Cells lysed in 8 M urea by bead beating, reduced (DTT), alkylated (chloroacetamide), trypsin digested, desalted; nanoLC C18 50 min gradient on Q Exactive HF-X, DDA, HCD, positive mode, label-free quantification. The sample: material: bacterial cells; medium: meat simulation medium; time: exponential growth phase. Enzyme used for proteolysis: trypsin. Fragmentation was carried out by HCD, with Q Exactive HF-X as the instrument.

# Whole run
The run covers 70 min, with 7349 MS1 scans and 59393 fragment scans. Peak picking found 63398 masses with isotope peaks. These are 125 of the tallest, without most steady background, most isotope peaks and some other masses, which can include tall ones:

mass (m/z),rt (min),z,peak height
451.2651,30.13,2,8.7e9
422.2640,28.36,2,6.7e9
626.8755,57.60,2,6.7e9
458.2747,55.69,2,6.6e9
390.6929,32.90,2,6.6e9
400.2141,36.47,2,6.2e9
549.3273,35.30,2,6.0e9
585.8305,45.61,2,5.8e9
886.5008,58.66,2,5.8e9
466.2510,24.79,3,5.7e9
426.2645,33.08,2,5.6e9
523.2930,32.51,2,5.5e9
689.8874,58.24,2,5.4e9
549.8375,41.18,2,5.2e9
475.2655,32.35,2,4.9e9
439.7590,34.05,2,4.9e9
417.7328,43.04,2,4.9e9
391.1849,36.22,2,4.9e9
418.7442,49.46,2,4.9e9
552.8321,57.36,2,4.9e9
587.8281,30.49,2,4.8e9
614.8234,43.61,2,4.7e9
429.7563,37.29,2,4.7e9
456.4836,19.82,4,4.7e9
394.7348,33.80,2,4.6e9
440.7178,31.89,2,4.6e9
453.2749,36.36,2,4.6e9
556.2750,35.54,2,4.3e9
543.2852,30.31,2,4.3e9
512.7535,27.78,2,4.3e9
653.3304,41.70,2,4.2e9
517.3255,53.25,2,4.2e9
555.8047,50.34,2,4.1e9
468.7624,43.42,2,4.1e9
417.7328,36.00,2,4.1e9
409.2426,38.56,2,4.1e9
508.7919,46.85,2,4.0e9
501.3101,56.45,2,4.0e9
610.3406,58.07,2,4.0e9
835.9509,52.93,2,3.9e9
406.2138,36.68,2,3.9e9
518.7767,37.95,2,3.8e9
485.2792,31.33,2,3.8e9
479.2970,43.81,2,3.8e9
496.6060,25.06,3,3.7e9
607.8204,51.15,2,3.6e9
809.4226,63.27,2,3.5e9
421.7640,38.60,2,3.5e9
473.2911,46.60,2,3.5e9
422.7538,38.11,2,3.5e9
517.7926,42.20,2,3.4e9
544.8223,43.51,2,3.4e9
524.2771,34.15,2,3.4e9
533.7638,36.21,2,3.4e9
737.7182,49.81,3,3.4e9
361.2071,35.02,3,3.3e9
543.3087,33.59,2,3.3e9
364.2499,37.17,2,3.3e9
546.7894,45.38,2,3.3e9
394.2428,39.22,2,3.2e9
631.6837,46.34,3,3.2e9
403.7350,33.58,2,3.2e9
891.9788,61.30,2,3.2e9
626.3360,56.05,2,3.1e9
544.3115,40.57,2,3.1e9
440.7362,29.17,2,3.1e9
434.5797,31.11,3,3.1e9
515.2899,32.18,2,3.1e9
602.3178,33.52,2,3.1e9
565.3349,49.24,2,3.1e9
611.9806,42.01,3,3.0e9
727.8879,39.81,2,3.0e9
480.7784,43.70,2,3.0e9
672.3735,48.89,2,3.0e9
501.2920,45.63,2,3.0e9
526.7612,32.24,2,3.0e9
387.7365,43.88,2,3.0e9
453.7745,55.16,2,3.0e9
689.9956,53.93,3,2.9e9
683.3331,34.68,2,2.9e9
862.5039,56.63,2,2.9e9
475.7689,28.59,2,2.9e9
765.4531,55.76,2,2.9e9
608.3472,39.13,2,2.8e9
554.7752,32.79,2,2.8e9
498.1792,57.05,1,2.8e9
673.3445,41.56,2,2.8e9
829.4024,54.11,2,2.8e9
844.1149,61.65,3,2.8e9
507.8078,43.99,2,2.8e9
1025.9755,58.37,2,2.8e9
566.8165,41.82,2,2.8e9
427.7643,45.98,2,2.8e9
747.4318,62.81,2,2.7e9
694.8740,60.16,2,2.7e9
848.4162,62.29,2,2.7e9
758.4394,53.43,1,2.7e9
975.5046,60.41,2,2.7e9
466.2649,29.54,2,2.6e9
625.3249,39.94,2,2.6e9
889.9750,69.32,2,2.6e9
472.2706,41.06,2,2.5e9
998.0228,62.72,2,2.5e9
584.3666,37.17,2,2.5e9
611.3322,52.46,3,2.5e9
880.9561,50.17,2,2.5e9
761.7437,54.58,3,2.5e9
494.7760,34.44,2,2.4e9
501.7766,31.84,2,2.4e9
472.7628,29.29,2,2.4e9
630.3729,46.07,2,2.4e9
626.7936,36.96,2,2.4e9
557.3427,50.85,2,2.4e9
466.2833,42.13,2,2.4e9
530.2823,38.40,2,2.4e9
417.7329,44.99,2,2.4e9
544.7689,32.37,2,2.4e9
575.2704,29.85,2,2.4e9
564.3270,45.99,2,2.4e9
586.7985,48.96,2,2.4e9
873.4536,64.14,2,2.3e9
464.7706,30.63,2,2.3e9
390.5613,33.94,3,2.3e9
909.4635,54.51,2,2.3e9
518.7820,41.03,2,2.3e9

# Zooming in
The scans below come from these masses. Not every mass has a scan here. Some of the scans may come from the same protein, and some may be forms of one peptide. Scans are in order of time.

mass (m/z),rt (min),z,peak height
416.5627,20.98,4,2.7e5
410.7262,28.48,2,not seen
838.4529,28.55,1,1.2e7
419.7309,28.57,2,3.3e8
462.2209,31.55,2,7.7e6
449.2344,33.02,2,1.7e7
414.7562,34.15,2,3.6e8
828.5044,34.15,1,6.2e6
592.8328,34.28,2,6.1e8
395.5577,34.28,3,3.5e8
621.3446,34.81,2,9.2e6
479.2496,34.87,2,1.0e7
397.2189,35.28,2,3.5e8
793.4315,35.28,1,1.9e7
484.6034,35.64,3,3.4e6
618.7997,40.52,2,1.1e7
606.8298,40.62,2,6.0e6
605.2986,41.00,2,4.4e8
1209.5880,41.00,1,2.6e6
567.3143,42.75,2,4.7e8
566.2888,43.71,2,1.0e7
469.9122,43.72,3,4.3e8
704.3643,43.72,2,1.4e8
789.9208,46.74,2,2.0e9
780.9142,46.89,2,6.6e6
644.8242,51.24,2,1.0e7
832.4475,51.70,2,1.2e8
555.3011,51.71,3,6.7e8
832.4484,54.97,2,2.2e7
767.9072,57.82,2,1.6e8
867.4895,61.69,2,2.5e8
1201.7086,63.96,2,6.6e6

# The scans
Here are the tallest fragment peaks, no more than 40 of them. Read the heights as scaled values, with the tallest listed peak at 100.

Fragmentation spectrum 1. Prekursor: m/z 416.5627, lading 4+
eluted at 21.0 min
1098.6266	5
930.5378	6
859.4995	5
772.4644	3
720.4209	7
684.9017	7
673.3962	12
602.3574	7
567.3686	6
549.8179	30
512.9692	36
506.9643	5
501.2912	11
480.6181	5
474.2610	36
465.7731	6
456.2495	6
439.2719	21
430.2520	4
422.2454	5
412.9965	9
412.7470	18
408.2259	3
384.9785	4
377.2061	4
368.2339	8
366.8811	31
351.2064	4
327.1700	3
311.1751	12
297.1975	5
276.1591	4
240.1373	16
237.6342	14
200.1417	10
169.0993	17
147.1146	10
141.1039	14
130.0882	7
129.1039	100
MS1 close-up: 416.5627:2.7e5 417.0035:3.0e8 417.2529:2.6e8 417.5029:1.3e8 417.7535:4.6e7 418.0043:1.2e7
Likeliest peptide: not identified

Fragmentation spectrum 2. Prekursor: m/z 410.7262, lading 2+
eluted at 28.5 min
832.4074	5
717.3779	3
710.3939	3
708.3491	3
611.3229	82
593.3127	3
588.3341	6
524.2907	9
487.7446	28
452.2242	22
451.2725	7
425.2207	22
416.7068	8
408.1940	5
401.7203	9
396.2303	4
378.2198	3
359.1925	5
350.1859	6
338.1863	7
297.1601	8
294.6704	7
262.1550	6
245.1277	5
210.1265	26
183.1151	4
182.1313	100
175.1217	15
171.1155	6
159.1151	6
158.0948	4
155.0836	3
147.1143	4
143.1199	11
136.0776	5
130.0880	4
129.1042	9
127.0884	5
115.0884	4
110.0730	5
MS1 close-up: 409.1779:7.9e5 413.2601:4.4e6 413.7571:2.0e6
Likeliest peptide: not identified

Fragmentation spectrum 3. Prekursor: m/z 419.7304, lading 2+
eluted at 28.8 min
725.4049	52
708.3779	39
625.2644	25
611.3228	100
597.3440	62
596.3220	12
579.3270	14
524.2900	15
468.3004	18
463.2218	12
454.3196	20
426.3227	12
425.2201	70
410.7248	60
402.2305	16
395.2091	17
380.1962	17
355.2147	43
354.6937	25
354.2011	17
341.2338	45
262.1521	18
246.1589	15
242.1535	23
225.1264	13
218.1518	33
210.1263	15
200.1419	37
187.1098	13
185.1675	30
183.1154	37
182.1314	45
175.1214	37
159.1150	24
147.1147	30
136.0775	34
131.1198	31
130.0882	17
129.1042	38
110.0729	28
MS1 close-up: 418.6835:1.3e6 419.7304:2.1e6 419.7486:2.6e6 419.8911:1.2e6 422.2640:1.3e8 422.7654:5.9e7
Likeliest peptide: QVSVYSR
Certainty: confident
Annotation:
175.1214,y1+
262.1521,y2+
425.2201,y3+
524.2900,y4+
611.3228,y5+
210.1263,b2-H2O+
200.1419,a2+
410.7248,prec-H2O++
136.0775,immonium Y

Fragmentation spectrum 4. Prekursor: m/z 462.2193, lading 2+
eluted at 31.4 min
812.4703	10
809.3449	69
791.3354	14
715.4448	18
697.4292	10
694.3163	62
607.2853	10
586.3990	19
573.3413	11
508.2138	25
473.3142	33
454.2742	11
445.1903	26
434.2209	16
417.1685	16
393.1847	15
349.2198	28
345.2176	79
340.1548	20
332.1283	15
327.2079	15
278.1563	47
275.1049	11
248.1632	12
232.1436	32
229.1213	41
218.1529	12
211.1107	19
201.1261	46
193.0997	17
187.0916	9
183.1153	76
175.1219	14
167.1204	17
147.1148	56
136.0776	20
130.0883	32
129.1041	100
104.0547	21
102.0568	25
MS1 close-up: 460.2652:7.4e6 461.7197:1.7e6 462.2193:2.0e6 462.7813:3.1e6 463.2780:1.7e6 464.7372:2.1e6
Likeliest peptide: IDSVDDMK selected as M+1
Certainty: confident
Annotation:
147.1148,y1+
278.1563,y2+
393.1847,y3+
508.2138,y4+
607.2853,y5+
694.3163,y6+
809.3449,y7+
229.1213,b2+
129.1041,y1-H2O+
130.0883,y1-NH3+
791.3354,y7-H2O+
211.1107,b2-H2O+
201.1261,a2+
417.1685,int(DSVD)
104.0547,immonium M

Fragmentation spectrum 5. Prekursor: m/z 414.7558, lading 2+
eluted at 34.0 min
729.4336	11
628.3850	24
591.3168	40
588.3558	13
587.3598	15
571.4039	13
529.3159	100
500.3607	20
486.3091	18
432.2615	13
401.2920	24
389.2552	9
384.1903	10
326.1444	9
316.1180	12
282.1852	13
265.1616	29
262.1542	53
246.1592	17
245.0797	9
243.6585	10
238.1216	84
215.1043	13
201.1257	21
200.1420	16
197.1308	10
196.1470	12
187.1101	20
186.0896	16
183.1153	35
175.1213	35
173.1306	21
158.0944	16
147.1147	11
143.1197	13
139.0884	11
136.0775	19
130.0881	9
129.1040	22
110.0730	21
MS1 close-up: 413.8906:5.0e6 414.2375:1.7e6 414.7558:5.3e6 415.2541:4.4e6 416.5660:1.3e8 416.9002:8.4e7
Likeliest peptide: VTVPTGVR
Certainty: confident
Annotation:
175.1213,y1+
432.2615,y4+
529.3159,y5+
265.1616,y5++
628.3850,y6+
729.4336,y7+
201.1257,b2+
158.0944,y1-NH3+
183.1153,b2-H2O+
282.1852,b3-H2O+
173.1306,a2+

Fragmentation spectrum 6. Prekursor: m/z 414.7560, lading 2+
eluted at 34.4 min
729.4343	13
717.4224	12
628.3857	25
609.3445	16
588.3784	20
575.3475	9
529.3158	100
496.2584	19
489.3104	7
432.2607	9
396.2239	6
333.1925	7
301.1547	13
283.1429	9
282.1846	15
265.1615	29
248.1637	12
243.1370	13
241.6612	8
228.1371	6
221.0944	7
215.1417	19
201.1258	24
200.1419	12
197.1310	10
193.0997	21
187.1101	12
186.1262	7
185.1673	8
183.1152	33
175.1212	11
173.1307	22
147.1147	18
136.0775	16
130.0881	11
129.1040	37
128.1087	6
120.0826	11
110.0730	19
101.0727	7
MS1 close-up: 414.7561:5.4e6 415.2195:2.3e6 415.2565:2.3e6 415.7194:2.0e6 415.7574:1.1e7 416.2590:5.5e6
Same precursor as scan 5 and at about the same time. The peaks in common include scan 5's b2+, y1+, y4+, y5+, y5++, y6+ and y7+.
Likeliest peptide: VTVPTGVR
Certainty: confident
Annotation:
175.1212,y1+
432.2607,y4+
529.3158,y5+
265.1615,y5++
628.3857,y6+
729.4343,y7+
201.1258,b2+
183.1152,b2-H2O+
282.1846,b3-H2O+
173.1307,a2+
197.1310,int(VP)

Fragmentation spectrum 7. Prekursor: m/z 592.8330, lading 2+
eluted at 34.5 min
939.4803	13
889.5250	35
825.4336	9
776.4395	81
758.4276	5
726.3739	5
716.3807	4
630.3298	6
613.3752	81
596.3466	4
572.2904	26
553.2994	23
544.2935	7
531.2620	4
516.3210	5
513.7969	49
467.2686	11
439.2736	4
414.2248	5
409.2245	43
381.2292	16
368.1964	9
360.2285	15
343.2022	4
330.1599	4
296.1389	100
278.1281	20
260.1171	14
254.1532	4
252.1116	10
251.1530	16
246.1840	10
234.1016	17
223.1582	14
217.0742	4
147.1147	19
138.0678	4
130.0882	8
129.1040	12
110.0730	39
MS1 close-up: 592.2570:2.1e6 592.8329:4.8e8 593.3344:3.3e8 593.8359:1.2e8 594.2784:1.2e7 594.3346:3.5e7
Likeliest peptide: GTHIYPGVNVK
Certainty: confident
Annotation:
147.1147,y1+
246.1840,y2+
360.2285,y3+
516.3210,y5+
613.3752,y6+
776.4395,y7+
889.5250,y8+
513.7969,y9++
296.1389,b3+
409.2245,b4+
572.2904,b5+
825.4336,b8+
939.4803,b9+
129.1040,y1-H2O+
130.0882,y1-NH3+
343.2022,y3-NH3+
596.3466,y6-NH3+
278.1281,b3-H2O+
381.2292,a4+
544.2935,a5+
223.1582,int(HI-CO)
251.1530,int(HI)
254.1532,int(PGV)
368.1964,int(PGVN)
467.2686,int(PGVNV)
110.0730,immonium H

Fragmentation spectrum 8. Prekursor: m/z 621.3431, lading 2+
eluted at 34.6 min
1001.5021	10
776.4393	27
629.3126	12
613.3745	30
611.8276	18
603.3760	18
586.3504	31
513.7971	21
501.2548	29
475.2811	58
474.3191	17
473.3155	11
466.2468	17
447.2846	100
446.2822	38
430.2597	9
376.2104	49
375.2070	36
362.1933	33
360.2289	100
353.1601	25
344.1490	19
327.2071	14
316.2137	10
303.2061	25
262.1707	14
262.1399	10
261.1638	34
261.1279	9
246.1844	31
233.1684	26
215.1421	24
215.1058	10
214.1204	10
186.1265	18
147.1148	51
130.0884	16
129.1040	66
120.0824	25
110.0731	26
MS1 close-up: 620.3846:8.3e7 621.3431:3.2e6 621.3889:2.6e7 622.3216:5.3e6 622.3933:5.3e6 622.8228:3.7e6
Compared with scan 7, this peptide measures about 57.02 Da heavier. Recurring here: scan 7's y1+, y2+, y3+, y6+, y7+ and y9++. Moved by the same mass: that scan's b3+ to 353.1601, b4+ to 466.2468, b5+ to 629.3126.
Likeliest peptide: [+57.0215]-GTHIYPGVNVK
Certainty: possible
Other possibilities: GTH[+57.0215]IYPGVNVK, unlikely
Too few site-determining ions to place the modification firmly.
Annotation (best match):
147.1148,y1+
246.1844,y2+
360.2289,y3+
613.3745,y6+
776.4393,y7+
513.7971,y9++
353.1601,b3+
466.2468,b4+
629.3126,b5+
129.1040,y1-H2O+
130.0884,y1-NH3+
110.0731,immonium H

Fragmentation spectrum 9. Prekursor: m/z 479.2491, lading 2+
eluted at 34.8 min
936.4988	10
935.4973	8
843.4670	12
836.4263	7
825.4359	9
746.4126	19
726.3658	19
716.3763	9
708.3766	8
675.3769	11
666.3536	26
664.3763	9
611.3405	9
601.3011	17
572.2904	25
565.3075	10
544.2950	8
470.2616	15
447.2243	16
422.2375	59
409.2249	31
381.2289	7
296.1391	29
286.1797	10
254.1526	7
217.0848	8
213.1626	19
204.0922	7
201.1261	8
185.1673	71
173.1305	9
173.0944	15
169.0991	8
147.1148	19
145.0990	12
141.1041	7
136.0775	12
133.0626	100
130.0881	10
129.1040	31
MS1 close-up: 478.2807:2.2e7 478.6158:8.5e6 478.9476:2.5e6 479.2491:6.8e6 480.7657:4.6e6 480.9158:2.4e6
Compared with scan 7, the neutral mass is about 227.17 Da lighter. Shared peaks include that scan's b3+, b4+, b5+ and b8+. Shifted by that mass: scan 7's y3+ to 133.0626 (y1+ here).
Likeliest peptide: GTHIYPGVN
Certainty: confident
Annotation:
133.0626,y1+
296.1391,b3+
409.2249,b4+
572.2904,b5+
726.3658,b7+
825.4359,b8+
381.2289,a4+
544.2950,a5+
254.1526,int(PGV)
136.0775,immonium Y

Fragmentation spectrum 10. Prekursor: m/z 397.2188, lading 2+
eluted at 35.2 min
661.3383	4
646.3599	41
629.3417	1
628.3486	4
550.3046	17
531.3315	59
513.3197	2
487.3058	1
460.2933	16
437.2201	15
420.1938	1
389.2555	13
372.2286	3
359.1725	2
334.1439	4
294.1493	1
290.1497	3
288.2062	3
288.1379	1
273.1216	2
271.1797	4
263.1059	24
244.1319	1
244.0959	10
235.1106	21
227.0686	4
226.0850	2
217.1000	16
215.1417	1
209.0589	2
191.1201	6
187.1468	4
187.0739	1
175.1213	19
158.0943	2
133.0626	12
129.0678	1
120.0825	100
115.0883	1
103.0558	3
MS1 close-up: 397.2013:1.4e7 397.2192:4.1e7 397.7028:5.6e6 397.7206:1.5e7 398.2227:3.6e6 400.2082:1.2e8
Likeliest peptide: FDAATIR
Certainty: confident
Annotation:
175.1213,y1+
288.2062,y2+
389.2555,y3+
460.2933,y4+
531.3315,y5+
646.3599,y6+
263.1059,b2+
334.1439,b3+
158.0943,y1-NH3+
271.1797,y2-NH3+
372.2286,y3-NH3+
513.3197,y5-H2O+
628.3486,y6-H2O+
235.1106,a2+
187.0739,int(DA)
187.1468,int(TI-CO)
215.1417,int(TI)
244.1319,int(AAT)
120.0825,immonium F

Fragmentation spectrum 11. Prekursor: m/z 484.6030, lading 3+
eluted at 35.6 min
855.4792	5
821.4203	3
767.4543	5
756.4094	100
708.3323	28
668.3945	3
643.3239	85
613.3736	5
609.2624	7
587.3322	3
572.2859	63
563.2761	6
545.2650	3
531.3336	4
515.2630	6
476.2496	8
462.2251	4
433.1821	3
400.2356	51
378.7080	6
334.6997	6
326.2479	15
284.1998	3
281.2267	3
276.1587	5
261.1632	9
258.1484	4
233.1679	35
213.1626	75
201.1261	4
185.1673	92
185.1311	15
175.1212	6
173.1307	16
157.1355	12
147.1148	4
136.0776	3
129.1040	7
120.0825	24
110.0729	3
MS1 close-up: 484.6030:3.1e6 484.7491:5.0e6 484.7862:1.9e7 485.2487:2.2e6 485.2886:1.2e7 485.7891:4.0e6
Against scan 7, this peptide measures about 267.14 Da heavier. The peaks in common include scan 7's y1+ and y6+. Moved by the same mass: that scan's b3+ to 563.2761 (b5+ here).
Likeliest peptide: [-17.0265]-QRGTHIYPGVNVK
Certainty: probable
Annotation:
147.1148,y1+
613.3736,y6+
563.2761,b5+
545.2650,b5-H2O+
821.4203,b7-H2O+
110.0729,immonium H
136.0776,immonium Y

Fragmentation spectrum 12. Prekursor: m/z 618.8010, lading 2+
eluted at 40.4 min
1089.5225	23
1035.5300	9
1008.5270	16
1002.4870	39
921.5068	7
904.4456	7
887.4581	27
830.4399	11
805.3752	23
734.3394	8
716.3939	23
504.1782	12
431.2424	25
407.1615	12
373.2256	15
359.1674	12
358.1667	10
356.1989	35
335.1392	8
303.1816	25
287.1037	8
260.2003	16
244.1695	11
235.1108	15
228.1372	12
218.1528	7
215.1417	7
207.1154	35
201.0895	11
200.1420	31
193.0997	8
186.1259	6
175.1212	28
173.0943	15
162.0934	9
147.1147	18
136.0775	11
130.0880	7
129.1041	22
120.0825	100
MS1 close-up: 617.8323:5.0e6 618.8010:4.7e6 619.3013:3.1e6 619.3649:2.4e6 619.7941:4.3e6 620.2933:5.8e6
Likeliest peptide: FSDGNVWQGAR
Certainty: confident
Annotation:
175.1212,y1+
303.1816,y3+
431.2424,y4+
716.3939,y6+
830.4399,y7+
887.4581,y8+
1002.4870,y9+
1089.5225,y10+
235.1108,b2+
407.1615,b4+
504.1782,b5-NH3+
207.1154,a2+
287.1037,int(DGN)
120.0825,immonium F

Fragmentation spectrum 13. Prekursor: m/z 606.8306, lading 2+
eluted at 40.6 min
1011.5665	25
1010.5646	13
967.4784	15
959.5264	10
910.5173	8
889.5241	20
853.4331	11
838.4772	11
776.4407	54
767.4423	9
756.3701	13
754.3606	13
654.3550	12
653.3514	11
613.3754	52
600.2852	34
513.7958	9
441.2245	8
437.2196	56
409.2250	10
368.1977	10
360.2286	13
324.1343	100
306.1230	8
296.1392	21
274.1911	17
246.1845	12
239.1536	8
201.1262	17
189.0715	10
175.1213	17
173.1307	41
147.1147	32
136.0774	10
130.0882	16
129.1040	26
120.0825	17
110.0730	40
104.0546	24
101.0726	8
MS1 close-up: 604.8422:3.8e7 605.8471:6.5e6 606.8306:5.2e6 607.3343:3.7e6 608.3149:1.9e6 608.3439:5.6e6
Against scan 7, this peptide measures about 28.00 Da heavier. The peaks in common include scan 7's y1+, y2+, y3+, y6+, y7+, y8+ and y9++. Moved by the same mass: that scan's b3+ to 324.1343, b4+ to 437.2196, b5+ to 600.2852, b8+ to 853.4331, b9+ to 967.4784.
Likeliest peptide: [+27.9949]-GTHIYPGVNVK
Certainty: likely
Other possibilities: GT[+27.9949]HIYPGVNVK, unlikely
Too few site-determining ions to place the modification firmly.
Annotation (best match):
147.1147,y1+
246.1845,y2+
360.2286,y3+
613.3754,y6+
776.4407,y7+
889.5241,y8+
513.7958,y9++
324.1343,b3+
437.2196,b4+
600.2852,b5+
754.3606,b7+
853.4331,b8+
967.4784,b9+
129.1040,y1-H2O+
130.0882,y1-NH3+
306.1230,b3-H2O+
296.1392,a3+
409.2250,a4+
368.1977,int(PGVN)
110.0730,immonium H
136.0774,immonium Y

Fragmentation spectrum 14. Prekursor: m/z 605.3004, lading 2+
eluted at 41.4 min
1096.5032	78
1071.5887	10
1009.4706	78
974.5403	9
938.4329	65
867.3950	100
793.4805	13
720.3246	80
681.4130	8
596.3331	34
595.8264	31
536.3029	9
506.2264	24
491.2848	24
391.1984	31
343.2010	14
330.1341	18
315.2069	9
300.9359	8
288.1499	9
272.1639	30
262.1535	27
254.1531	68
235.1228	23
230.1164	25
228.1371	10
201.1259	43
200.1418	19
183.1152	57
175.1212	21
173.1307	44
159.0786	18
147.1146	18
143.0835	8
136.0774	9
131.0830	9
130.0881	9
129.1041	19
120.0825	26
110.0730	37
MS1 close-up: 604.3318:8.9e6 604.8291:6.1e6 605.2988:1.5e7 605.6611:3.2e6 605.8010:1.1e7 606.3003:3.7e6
Likeliest peptide: ISAAFDVDESR
Certainty: confident
Annotation:
175.1212,y1+
262.1535,y2+
391.1984,y3+
506.2264,y4+
720.3246,y6+
867.3950,y7+
938.4329,y8+
1009.4706,y9+
1096.5032,y10+
201.1259,b2+
272.1639,b3+
343.2010,b4+
183.1152,b2-H2O+
254.1531,b3-H2O+
173.1307,a2+
315.2069,a4+
131.0830,int(SA-CO)
143.0835,int(AA)
159.0786,int(SA)
230.1164,int(SAA)
330.1341,int(DVD)
120.0825,immonium F

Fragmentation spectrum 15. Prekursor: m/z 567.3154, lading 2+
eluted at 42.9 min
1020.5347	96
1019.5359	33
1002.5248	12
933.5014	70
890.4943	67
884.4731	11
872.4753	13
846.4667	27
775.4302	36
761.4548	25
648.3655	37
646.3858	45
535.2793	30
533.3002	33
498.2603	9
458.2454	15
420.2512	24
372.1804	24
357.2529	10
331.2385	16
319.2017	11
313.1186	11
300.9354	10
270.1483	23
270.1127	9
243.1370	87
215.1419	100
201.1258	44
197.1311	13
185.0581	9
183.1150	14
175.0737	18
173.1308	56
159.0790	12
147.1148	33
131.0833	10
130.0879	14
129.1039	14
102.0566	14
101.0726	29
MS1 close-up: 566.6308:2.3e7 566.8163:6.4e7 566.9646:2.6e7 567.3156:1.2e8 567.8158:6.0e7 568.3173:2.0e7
Likeliest peptide: ISSAELSDAIK
Certainty: confident
Annotation:
147.1148,y1+
331.2385,y3+
533.3002,y5+
646.3858,y6+
775.4302,y7+
846.4667,y8+
933.5014,y9+
1020.5347,y10+
201.1258,b2+
129.1039,y1-H2O+
130.0879,y1-NH3+
458.2454,y9-H2O++
1002.5248,y10-H2O+
183.1150,b2-H2O+
270.1483,b3-H2O+
173.1308,a2+
131.0833,int(SA-CO)
159.0790,int(SA)
175.0737,int(SS)
102.0566,immonium E
Further peaks fit a co-eluting peptide: IEELLDTTAK (2+, m/z 566.82): b2+ 243.1370, y3+ 319.2017, b3+ 372.1804, y4+ 420.2512, y5+ 535.2793, y6+ 648.3655, y7+ 761.4548, y8+ 890.4943, y9+ 1019.5359

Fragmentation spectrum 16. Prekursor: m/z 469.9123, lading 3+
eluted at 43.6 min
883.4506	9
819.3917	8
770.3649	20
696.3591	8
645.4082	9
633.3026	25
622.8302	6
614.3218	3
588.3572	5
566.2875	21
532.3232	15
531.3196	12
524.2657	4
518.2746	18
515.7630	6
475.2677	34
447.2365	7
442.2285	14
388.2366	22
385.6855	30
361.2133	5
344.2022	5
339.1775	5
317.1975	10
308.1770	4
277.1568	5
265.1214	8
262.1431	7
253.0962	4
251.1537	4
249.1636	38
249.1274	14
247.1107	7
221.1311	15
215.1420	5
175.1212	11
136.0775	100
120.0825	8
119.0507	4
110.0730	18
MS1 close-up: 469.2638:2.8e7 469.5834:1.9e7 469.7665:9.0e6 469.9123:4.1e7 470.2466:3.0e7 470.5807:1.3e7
Likeliest peptide: YLTFLHDAGTNR
Certainty: confident
Annotation:
175.1212,y1+
447.2365,y4+
518.2746,y5+
633.3026,y6+
770.3649,y7+
385.6855,y7++
883.4506,y8+
442.2285,y8++
515.7630,y9++
566.2875,y10++
622.8302,y11++
277.1568,b2+
614.3218,y11-NH3++
249.1636,a2+
215.1420,int(LT)
221.1311,int(TF-CO)
249.1274,int(TF)
251.1537,int(LH)
253.0962,int(HD)
110.0730,immonium H
120.0825,immonium F
136.0775,immonium Y
Further peaks fit a co-eluting peptide: GIHSFYNLSAAAR (3+, m/z 469.58): b3+ 308.1770, y3+ 317.1975, y4+ 388.2366, y5+ 475.2677, y6+ 588.3572, b7+ 819.3917

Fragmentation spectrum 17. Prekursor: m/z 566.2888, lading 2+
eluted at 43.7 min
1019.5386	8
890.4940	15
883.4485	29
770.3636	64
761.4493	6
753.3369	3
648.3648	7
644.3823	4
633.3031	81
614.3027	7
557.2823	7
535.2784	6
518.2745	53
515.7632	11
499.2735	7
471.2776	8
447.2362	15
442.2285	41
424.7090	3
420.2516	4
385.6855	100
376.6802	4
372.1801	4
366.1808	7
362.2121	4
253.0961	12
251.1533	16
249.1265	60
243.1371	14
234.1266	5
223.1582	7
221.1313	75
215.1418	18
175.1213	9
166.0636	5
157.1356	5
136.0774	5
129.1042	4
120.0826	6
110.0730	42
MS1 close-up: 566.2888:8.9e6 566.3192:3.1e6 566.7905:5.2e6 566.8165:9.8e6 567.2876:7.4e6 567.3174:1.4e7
Compared with scan 16, the neutral mass is about 276.15 Da lighter. The two peak together, so the shorter may have broken off the longer in the ion source. Shared peaks include that scan's y4+, y5+, y6+, y7+, y7++, y8+, y8++ and y9++.
Likeliest peptide: TFLHDAGTNR
Certainty: confident
Annotation:
175.1213,y1+
447.2362,y4+
518.2745,y5+
633.3031,y6+
770.3636,y7+
385.6855,y7++
883.4485,y8+
442.2285,y8++
515.7632,y9++
249.1265,b2+
362.2121,b3+
499.2735,b4+
614.3027,b5+
753.3369,y7-NH3+
376.6802,y7-H2O++
221.1313,a2+
471.2776,a4+
557.2823,prec-H2O++
223.1582,int(LH-CO)
251.1533,int(LH)
253.0961,int(HD)
366.1808,int(LHD)
110.0730,immonium H
120.0826,immonium F

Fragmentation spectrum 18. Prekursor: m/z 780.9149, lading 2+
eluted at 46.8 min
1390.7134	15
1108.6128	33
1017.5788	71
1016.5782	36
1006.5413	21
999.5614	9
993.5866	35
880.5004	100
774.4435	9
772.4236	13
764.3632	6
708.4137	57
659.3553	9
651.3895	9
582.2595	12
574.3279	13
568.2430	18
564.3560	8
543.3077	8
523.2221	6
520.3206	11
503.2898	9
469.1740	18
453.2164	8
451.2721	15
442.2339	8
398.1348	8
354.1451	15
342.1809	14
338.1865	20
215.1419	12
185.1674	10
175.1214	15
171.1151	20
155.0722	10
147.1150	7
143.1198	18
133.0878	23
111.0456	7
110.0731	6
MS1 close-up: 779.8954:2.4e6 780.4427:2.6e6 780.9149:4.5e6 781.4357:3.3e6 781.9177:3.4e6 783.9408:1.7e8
Likeliest peptide: VAD[-18.0106]GQDLTAGSIIYR
Certainty: probable
Annotation:
175.1214,y1+
338.1865,y2+
451.2721,y3+
564.3560,y4+
651.3895,y5+
708.4137,y6+
880.5004,y8+
993.5866,y9+
1108.6128,y10+
1390.7134,y13+
171.1151,b2+
453.2164,b5+
568.2430,b6+
764.3632,b8-H2O+
143.1198,a2+
215.1419,int(LT)
354.1451,int(AD[-18.0106]GQ)
398.1348,int(D[-18.0106]GQD)

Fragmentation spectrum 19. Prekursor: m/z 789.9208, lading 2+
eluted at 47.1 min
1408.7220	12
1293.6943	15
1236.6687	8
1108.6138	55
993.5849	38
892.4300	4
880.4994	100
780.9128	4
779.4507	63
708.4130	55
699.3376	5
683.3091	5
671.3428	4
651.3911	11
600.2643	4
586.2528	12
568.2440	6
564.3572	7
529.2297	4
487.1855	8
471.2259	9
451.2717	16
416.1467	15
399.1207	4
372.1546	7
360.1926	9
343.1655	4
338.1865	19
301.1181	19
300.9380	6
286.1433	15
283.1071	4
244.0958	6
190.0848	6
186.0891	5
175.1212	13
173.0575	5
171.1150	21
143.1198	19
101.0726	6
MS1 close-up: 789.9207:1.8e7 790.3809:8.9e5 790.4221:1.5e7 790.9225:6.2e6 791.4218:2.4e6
Compared with scan 18, this peptide measures about 18.01 Da heavier. The peaks in common include scan 18's y2+, y3+, y4+, y5+, y6+, y8+, y9+ and y10+. Moved by the same mass: scan 18's b5+ to 471.2259, b6+ to 586.2528, y13+ to 1408.7220.
Likeliest peptide: VADGQDLTAGSIIYR
Certainty: confident
Annotation:
175.1212,y1+
338.1865,y2+
451.2717,y3+
564.3572,y4+
651.3911,y5+
708.4130,y6+
779.4507,y7+
880.4994,y8+
993.5849,y9+
1108.6138,y10+
1236.6687,y11+
1293.6943,y12+
1408.7220,y13+
171.1150,b2+
286.1433,b3+
343.1655,b4+
471.2259,b5+
586.2528,b6+
699.3376,b7+
568.2440,b6-H2O+
143.1198,a2+
671.3428,a7+
780.9128,prec-H2O++
173.0575,int(DG)
186.0891,int(GQ)
244.0958,int(QD)
301.1181,int(DGQ)
372.1546,int(ADGQ)
416.1467,int(DGQD)
101.0726,immonium Q

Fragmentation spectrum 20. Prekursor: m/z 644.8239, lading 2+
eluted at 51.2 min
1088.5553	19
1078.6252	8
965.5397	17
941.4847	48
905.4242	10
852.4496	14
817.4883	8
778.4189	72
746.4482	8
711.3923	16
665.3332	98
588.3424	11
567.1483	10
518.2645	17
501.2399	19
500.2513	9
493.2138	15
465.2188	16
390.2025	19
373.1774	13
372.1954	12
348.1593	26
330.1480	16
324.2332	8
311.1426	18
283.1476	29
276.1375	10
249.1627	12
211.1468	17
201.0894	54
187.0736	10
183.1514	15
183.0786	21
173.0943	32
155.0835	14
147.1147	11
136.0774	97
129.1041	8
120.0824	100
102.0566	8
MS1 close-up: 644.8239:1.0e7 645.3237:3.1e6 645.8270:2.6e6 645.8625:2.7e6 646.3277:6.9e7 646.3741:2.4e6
Likeliest peptide: EAFYIFQQDK
Certainty: confident
Annotation:
147.1147,y1+
390.2025,y3+
518.2645,y4+
665.3332,y5+
778.4189,y6+
941.4847,y7+
1088.5553,y8+
201.0894,b2+
348.1593,b3+
129.1041,y1-H2O+
372.1954,y3-H2O+
373.1774,y3-NH3+
500.2513,y4-H2O+
501.2399,y4-NH3+
183.0786,b2-H2O+
330.1480,b3-H2O+
493.2138,b4-H2O+
102.0566,a1+
173.0943,a2+
276.1375,int(FQ)
283.1476,int(FY-CO)
311.1426,int(FY)
120.0824,immonium F
136.0774,immonium Y
Further peaks fit a co-eluting peptide: IPILTSTLTSSR (2+, m/z 644.88): b2+ 211.1468, b3+ 324.2332, y8+ 852.4496, y9+ 965.5397, y10+ 1078.6252

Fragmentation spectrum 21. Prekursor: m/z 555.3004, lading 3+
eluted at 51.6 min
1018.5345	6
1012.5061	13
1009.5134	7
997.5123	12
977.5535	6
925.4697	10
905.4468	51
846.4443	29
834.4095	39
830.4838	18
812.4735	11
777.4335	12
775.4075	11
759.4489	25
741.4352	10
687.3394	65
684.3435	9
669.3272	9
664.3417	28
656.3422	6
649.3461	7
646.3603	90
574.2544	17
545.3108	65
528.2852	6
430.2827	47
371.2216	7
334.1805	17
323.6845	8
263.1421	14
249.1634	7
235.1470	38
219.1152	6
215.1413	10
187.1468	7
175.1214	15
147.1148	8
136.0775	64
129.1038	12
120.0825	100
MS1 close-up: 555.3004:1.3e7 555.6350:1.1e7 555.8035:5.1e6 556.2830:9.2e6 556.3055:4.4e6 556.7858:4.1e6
Likeliest peptide: KGGDDTLFALTN[+0.9840]GVVR
Certainty: confident
Annotation:
175.1214,y1+
430.2827,y4+
545.3108,y5+
646.3603,y6+
323.6845,y6++
759.4489,y7+
830.4838,y8+
977.5535,y9+
574.2544,b6+
687.3394,b7+
834.4095,b8+
905.4468,b9+
1018.5345,b10+
528.2852,y5-NH3+
741.4352,y7-H2O+
371.2216,y7-H2O++
812.4735,y8-H2O+
669.3272,b7-H2O+
187.1468,int(TL-CO)
215.1413,int(TL)
219.1152,int(FA)
120.0825,immonium F

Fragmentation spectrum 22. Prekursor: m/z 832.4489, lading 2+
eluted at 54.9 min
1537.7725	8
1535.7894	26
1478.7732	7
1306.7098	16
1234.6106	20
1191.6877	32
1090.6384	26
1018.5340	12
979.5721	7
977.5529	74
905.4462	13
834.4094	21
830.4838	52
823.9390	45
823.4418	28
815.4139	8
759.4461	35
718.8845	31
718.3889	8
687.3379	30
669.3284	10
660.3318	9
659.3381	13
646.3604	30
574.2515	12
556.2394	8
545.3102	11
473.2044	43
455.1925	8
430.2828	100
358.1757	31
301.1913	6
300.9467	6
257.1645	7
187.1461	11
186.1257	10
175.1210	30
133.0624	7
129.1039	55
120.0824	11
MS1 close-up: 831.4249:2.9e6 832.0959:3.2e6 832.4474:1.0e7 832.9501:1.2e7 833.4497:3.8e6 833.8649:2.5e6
Same neutral mass as scan 21, at another charge, but 3 min later. Shared peaks include scan 21's b10+, y1+, y4+, y5+, y6+, y7+, y8+ and y9+.
Likeliest peptide: KGGDDTLFALTN[+0.9840]GVVR
Certainty: confident
Annotation:
175.1210,y1+
430.2828,y4+
545.3102,y5+
646.3604,y6+
759.4461,y7+
830.4838,y8+
977.5529,y9+
1090.6384,y10+
1191.6877,y11+
1306.7098,y12+
1478.7732,y14+
1535.7894,y15+
186.1257,b2+
358.1757,b4+
473.2044,b5+
574.2515,b6+
687.3379,b7+
834.4094,b8+
905.4462,b9+
1018.5340,b10+
1234.6106,b12+
257.1645,y2-NH3+
455.1925,b5-H2O+
556.2394,b6-H2O+
669.3284,b7-H2O+
823.4418,prec-H2O++
823.9390,prec-NH3++
120.0824,immonium F

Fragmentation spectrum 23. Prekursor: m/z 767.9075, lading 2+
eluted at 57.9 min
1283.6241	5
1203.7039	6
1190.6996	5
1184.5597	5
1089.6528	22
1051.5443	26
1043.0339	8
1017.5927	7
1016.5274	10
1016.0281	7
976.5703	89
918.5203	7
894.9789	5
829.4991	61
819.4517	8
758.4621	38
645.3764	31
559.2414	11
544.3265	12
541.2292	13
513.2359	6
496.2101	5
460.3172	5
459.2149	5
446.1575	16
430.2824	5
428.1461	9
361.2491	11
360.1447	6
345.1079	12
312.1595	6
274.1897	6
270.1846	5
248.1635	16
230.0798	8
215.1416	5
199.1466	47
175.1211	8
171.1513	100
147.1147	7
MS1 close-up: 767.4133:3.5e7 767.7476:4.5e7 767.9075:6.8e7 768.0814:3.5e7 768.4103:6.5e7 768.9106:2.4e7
Likeliest peptide: GGDDTLFALTNGVVR
Certainty: confident
Annotation:
175.1211,y1+
274.1897,y2+
430.2824,y4+
544.3265,y5+
645.3764,y6+
758.4621,y7+
829.4991,y8+
976.5703,y9+
1089.6528,y10+
1190.6996,y11+
230.0798,b3+
345.1079,b4+
446.1575,b5+
559.2414,b6+
428.1461,b5-H2O+
541.2292,b6-H2O+
171.1513,int(VV-CO)
199.1466,int(VV)
215.1416,int(TL)

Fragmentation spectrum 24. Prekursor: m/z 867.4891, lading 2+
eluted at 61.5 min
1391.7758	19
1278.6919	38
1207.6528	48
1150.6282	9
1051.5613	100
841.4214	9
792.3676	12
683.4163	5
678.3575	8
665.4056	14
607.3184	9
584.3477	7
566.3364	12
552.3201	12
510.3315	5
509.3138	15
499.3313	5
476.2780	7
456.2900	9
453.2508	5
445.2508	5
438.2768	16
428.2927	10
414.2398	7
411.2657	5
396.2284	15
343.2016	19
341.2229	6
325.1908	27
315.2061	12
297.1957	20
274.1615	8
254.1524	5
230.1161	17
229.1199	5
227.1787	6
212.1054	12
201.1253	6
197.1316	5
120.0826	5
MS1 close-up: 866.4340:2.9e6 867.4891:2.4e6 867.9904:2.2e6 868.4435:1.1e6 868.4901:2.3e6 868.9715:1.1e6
Likeliest peptide: AGTILAGVPIYAMTDLK
Certainty: confident
Annotation:
476.2780,y4+
607.3184,y5+
678.3575,y6+
841.4214,y7+
1051.5613,y9+
1150.6282,y10+
1207.6528,y11+
1278.6919,y12+
1391.7758,y13+
230.1161,b3+
343.2016,b4+
456.2900,b5+
584.3477,b7+
683.4163,b8+
212.1054,b3-H2O+
325.1908,b4-H2O+
438.2768,b5-H2O+
509.3138,b6-H2O+
566.3364,b7-H2O+
665.4056,b8-H2O+
315.2061,a4+
428.2927,a5+
197.1316,int(VP)
201.1253,int(DL-CO)
227.1787,int(IL)
229.1199,int(DL)
254.1524,int(GVP)
341.2229,int(LAGV)
445.2508,int(PIYA)

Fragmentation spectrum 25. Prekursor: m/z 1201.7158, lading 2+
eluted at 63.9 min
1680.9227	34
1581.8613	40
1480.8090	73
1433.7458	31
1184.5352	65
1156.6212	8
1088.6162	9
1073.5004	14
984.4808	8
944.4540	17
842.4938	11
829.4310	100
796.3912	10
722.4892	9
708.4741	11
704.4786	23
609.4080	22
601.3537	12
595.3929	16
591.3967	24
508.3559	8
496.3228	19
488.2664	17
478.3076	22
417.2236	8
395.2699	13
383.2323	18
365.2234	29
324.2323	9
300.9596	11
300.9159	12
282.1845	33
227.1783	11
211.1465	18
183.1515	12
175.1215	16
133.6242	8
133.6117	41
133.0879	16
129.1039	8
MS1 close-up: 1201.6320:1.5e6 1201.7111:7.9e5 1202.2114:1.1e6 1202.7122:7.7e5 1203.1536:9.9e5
Likeliest peptide: LLPLATIVTPNLNEAQILANQR
Certainty: probable
Annotation:
175.1215,y1+
417.2236,y3+
488.2664,y4+
601.3537,y5+
842.4938,y7+
1156.6212,y10+
1480.8090,y13+
1581.8613,y14+
1680.9227,y15+
1088.6162,y20++
227.1783,b2+
324.2323,b3+
508.3559,b5+
609.4080,b6+
722.4892,b7+
591.3967,b6-H2O+
704.4786,b7-H2O+
282.1845,int(PLA)
383.2323,int(PLAT)
395.2699,int(LPLA)
496.3228,int(PLATI)
595.3929,int(PLATIV)

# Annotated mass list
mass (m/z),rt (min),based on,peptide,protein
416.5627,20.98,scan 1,no label,-
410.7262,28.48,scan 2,no label,-
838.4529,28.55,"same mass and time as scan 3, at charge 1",QVSVYSR,rpmA
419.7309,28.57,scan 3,QVSVYSR,rpmA
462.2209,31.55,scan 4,IDSVDDMK selected as M+1,pyridoxal kinase (A0A9Q3SY40)
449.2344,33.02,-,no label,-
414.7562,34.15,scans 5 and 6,VTVPTGVR,rex
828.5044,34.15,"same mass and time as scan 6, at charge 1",VTVPTGVR,rex
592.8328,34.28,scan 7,GTHIYPGVNVK,rpmA
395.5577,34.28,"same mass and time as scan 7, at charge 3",GTHIYPGVNVK,rpmA
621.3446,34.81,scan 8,[+57.0215]-GTHIYPGVNVK (uncertain),"rpmA, if the peptide is right"
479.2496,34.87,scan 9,GTHIYPGVN,rpmA
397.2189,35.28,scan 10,FDAATIR,rex
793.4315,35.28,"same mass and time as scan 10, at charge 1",FDAATIR,rex
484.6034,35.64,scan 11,[-17.0265]-QRGTHIYPGVNVK,rpmA
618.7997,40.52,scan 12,FSDGNVWQGAR,pyridoxal kinase (A0A9Q3SY40)
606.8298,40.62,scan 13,[+27.9949]-GTHIYPGVNVK (site uncertain),rpmA
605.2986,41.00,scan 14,ISAAFDVDESR,rex
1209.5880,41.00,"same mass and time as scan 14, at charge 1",ISAAFDVDESR,rex
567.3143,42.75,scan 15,ISSAELSDAIK,rex
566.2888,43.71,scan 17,TFLHDAGTNR,rex
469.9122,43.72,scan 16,YLTFLHDAGTNR,rex
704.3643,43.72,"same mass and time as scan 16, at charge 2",YLTFLHDAGTNR,rex
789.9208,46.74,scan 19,VADGQDLTAGSIIYR,rpmA
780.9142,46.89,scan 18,VAD[-18.0106]GQDLTAGSIIYR,rpmA
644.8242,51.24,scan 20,EAFYIFQQDK,pyridoxal kinase (A0A9Q3SY40)
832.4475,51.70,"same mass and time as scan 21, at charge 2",KGGDDTLFALTN[+0.9840]GVVR,rpmA
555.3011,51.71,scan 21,KGGDDTLFALTN[+0.9840]GVVR,rpmA
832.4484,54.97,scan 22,KGGDDTLFALTN[+0.9840]GVVR,rpmA
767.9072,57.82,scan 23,GGDDTLFALTNGVVR,rpmA
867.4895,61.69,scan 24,AGTILAGVPIYAMTDLK,rex
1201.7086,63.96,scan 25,LLPLATIVTPNLNEAQILANQR,pyridoxal kinase (A0A9Q3SY40)

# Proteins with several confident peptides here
- Scans 3, 7, 9, 11, 13, 18, 19, 21, 22 and 23: 7 peptides of Large ribosomal subunit protein bL27 (rpmA, A0ABP2B425). These scans cover residues 35-78 and 88-94 of its 105 residues. Scan 8 may belong here too.
- Scans 4, 12, 20 and 25: 4 peptides of pyridoxal kinase (C122C_1204, A0A9Q3SY40). These scans cover residues 126-155, 190-199 and 253-263 of its 271 residues.
- Scans 5, 6, 10, 14, 15, 16, 17 and 24: 7 peptides of Redox-sensing transcriptional repressor Rex (rex, A0A9Q3SVQ9). These scans cover residues 21-50, 112-139 and 182-189 of its 216 residues.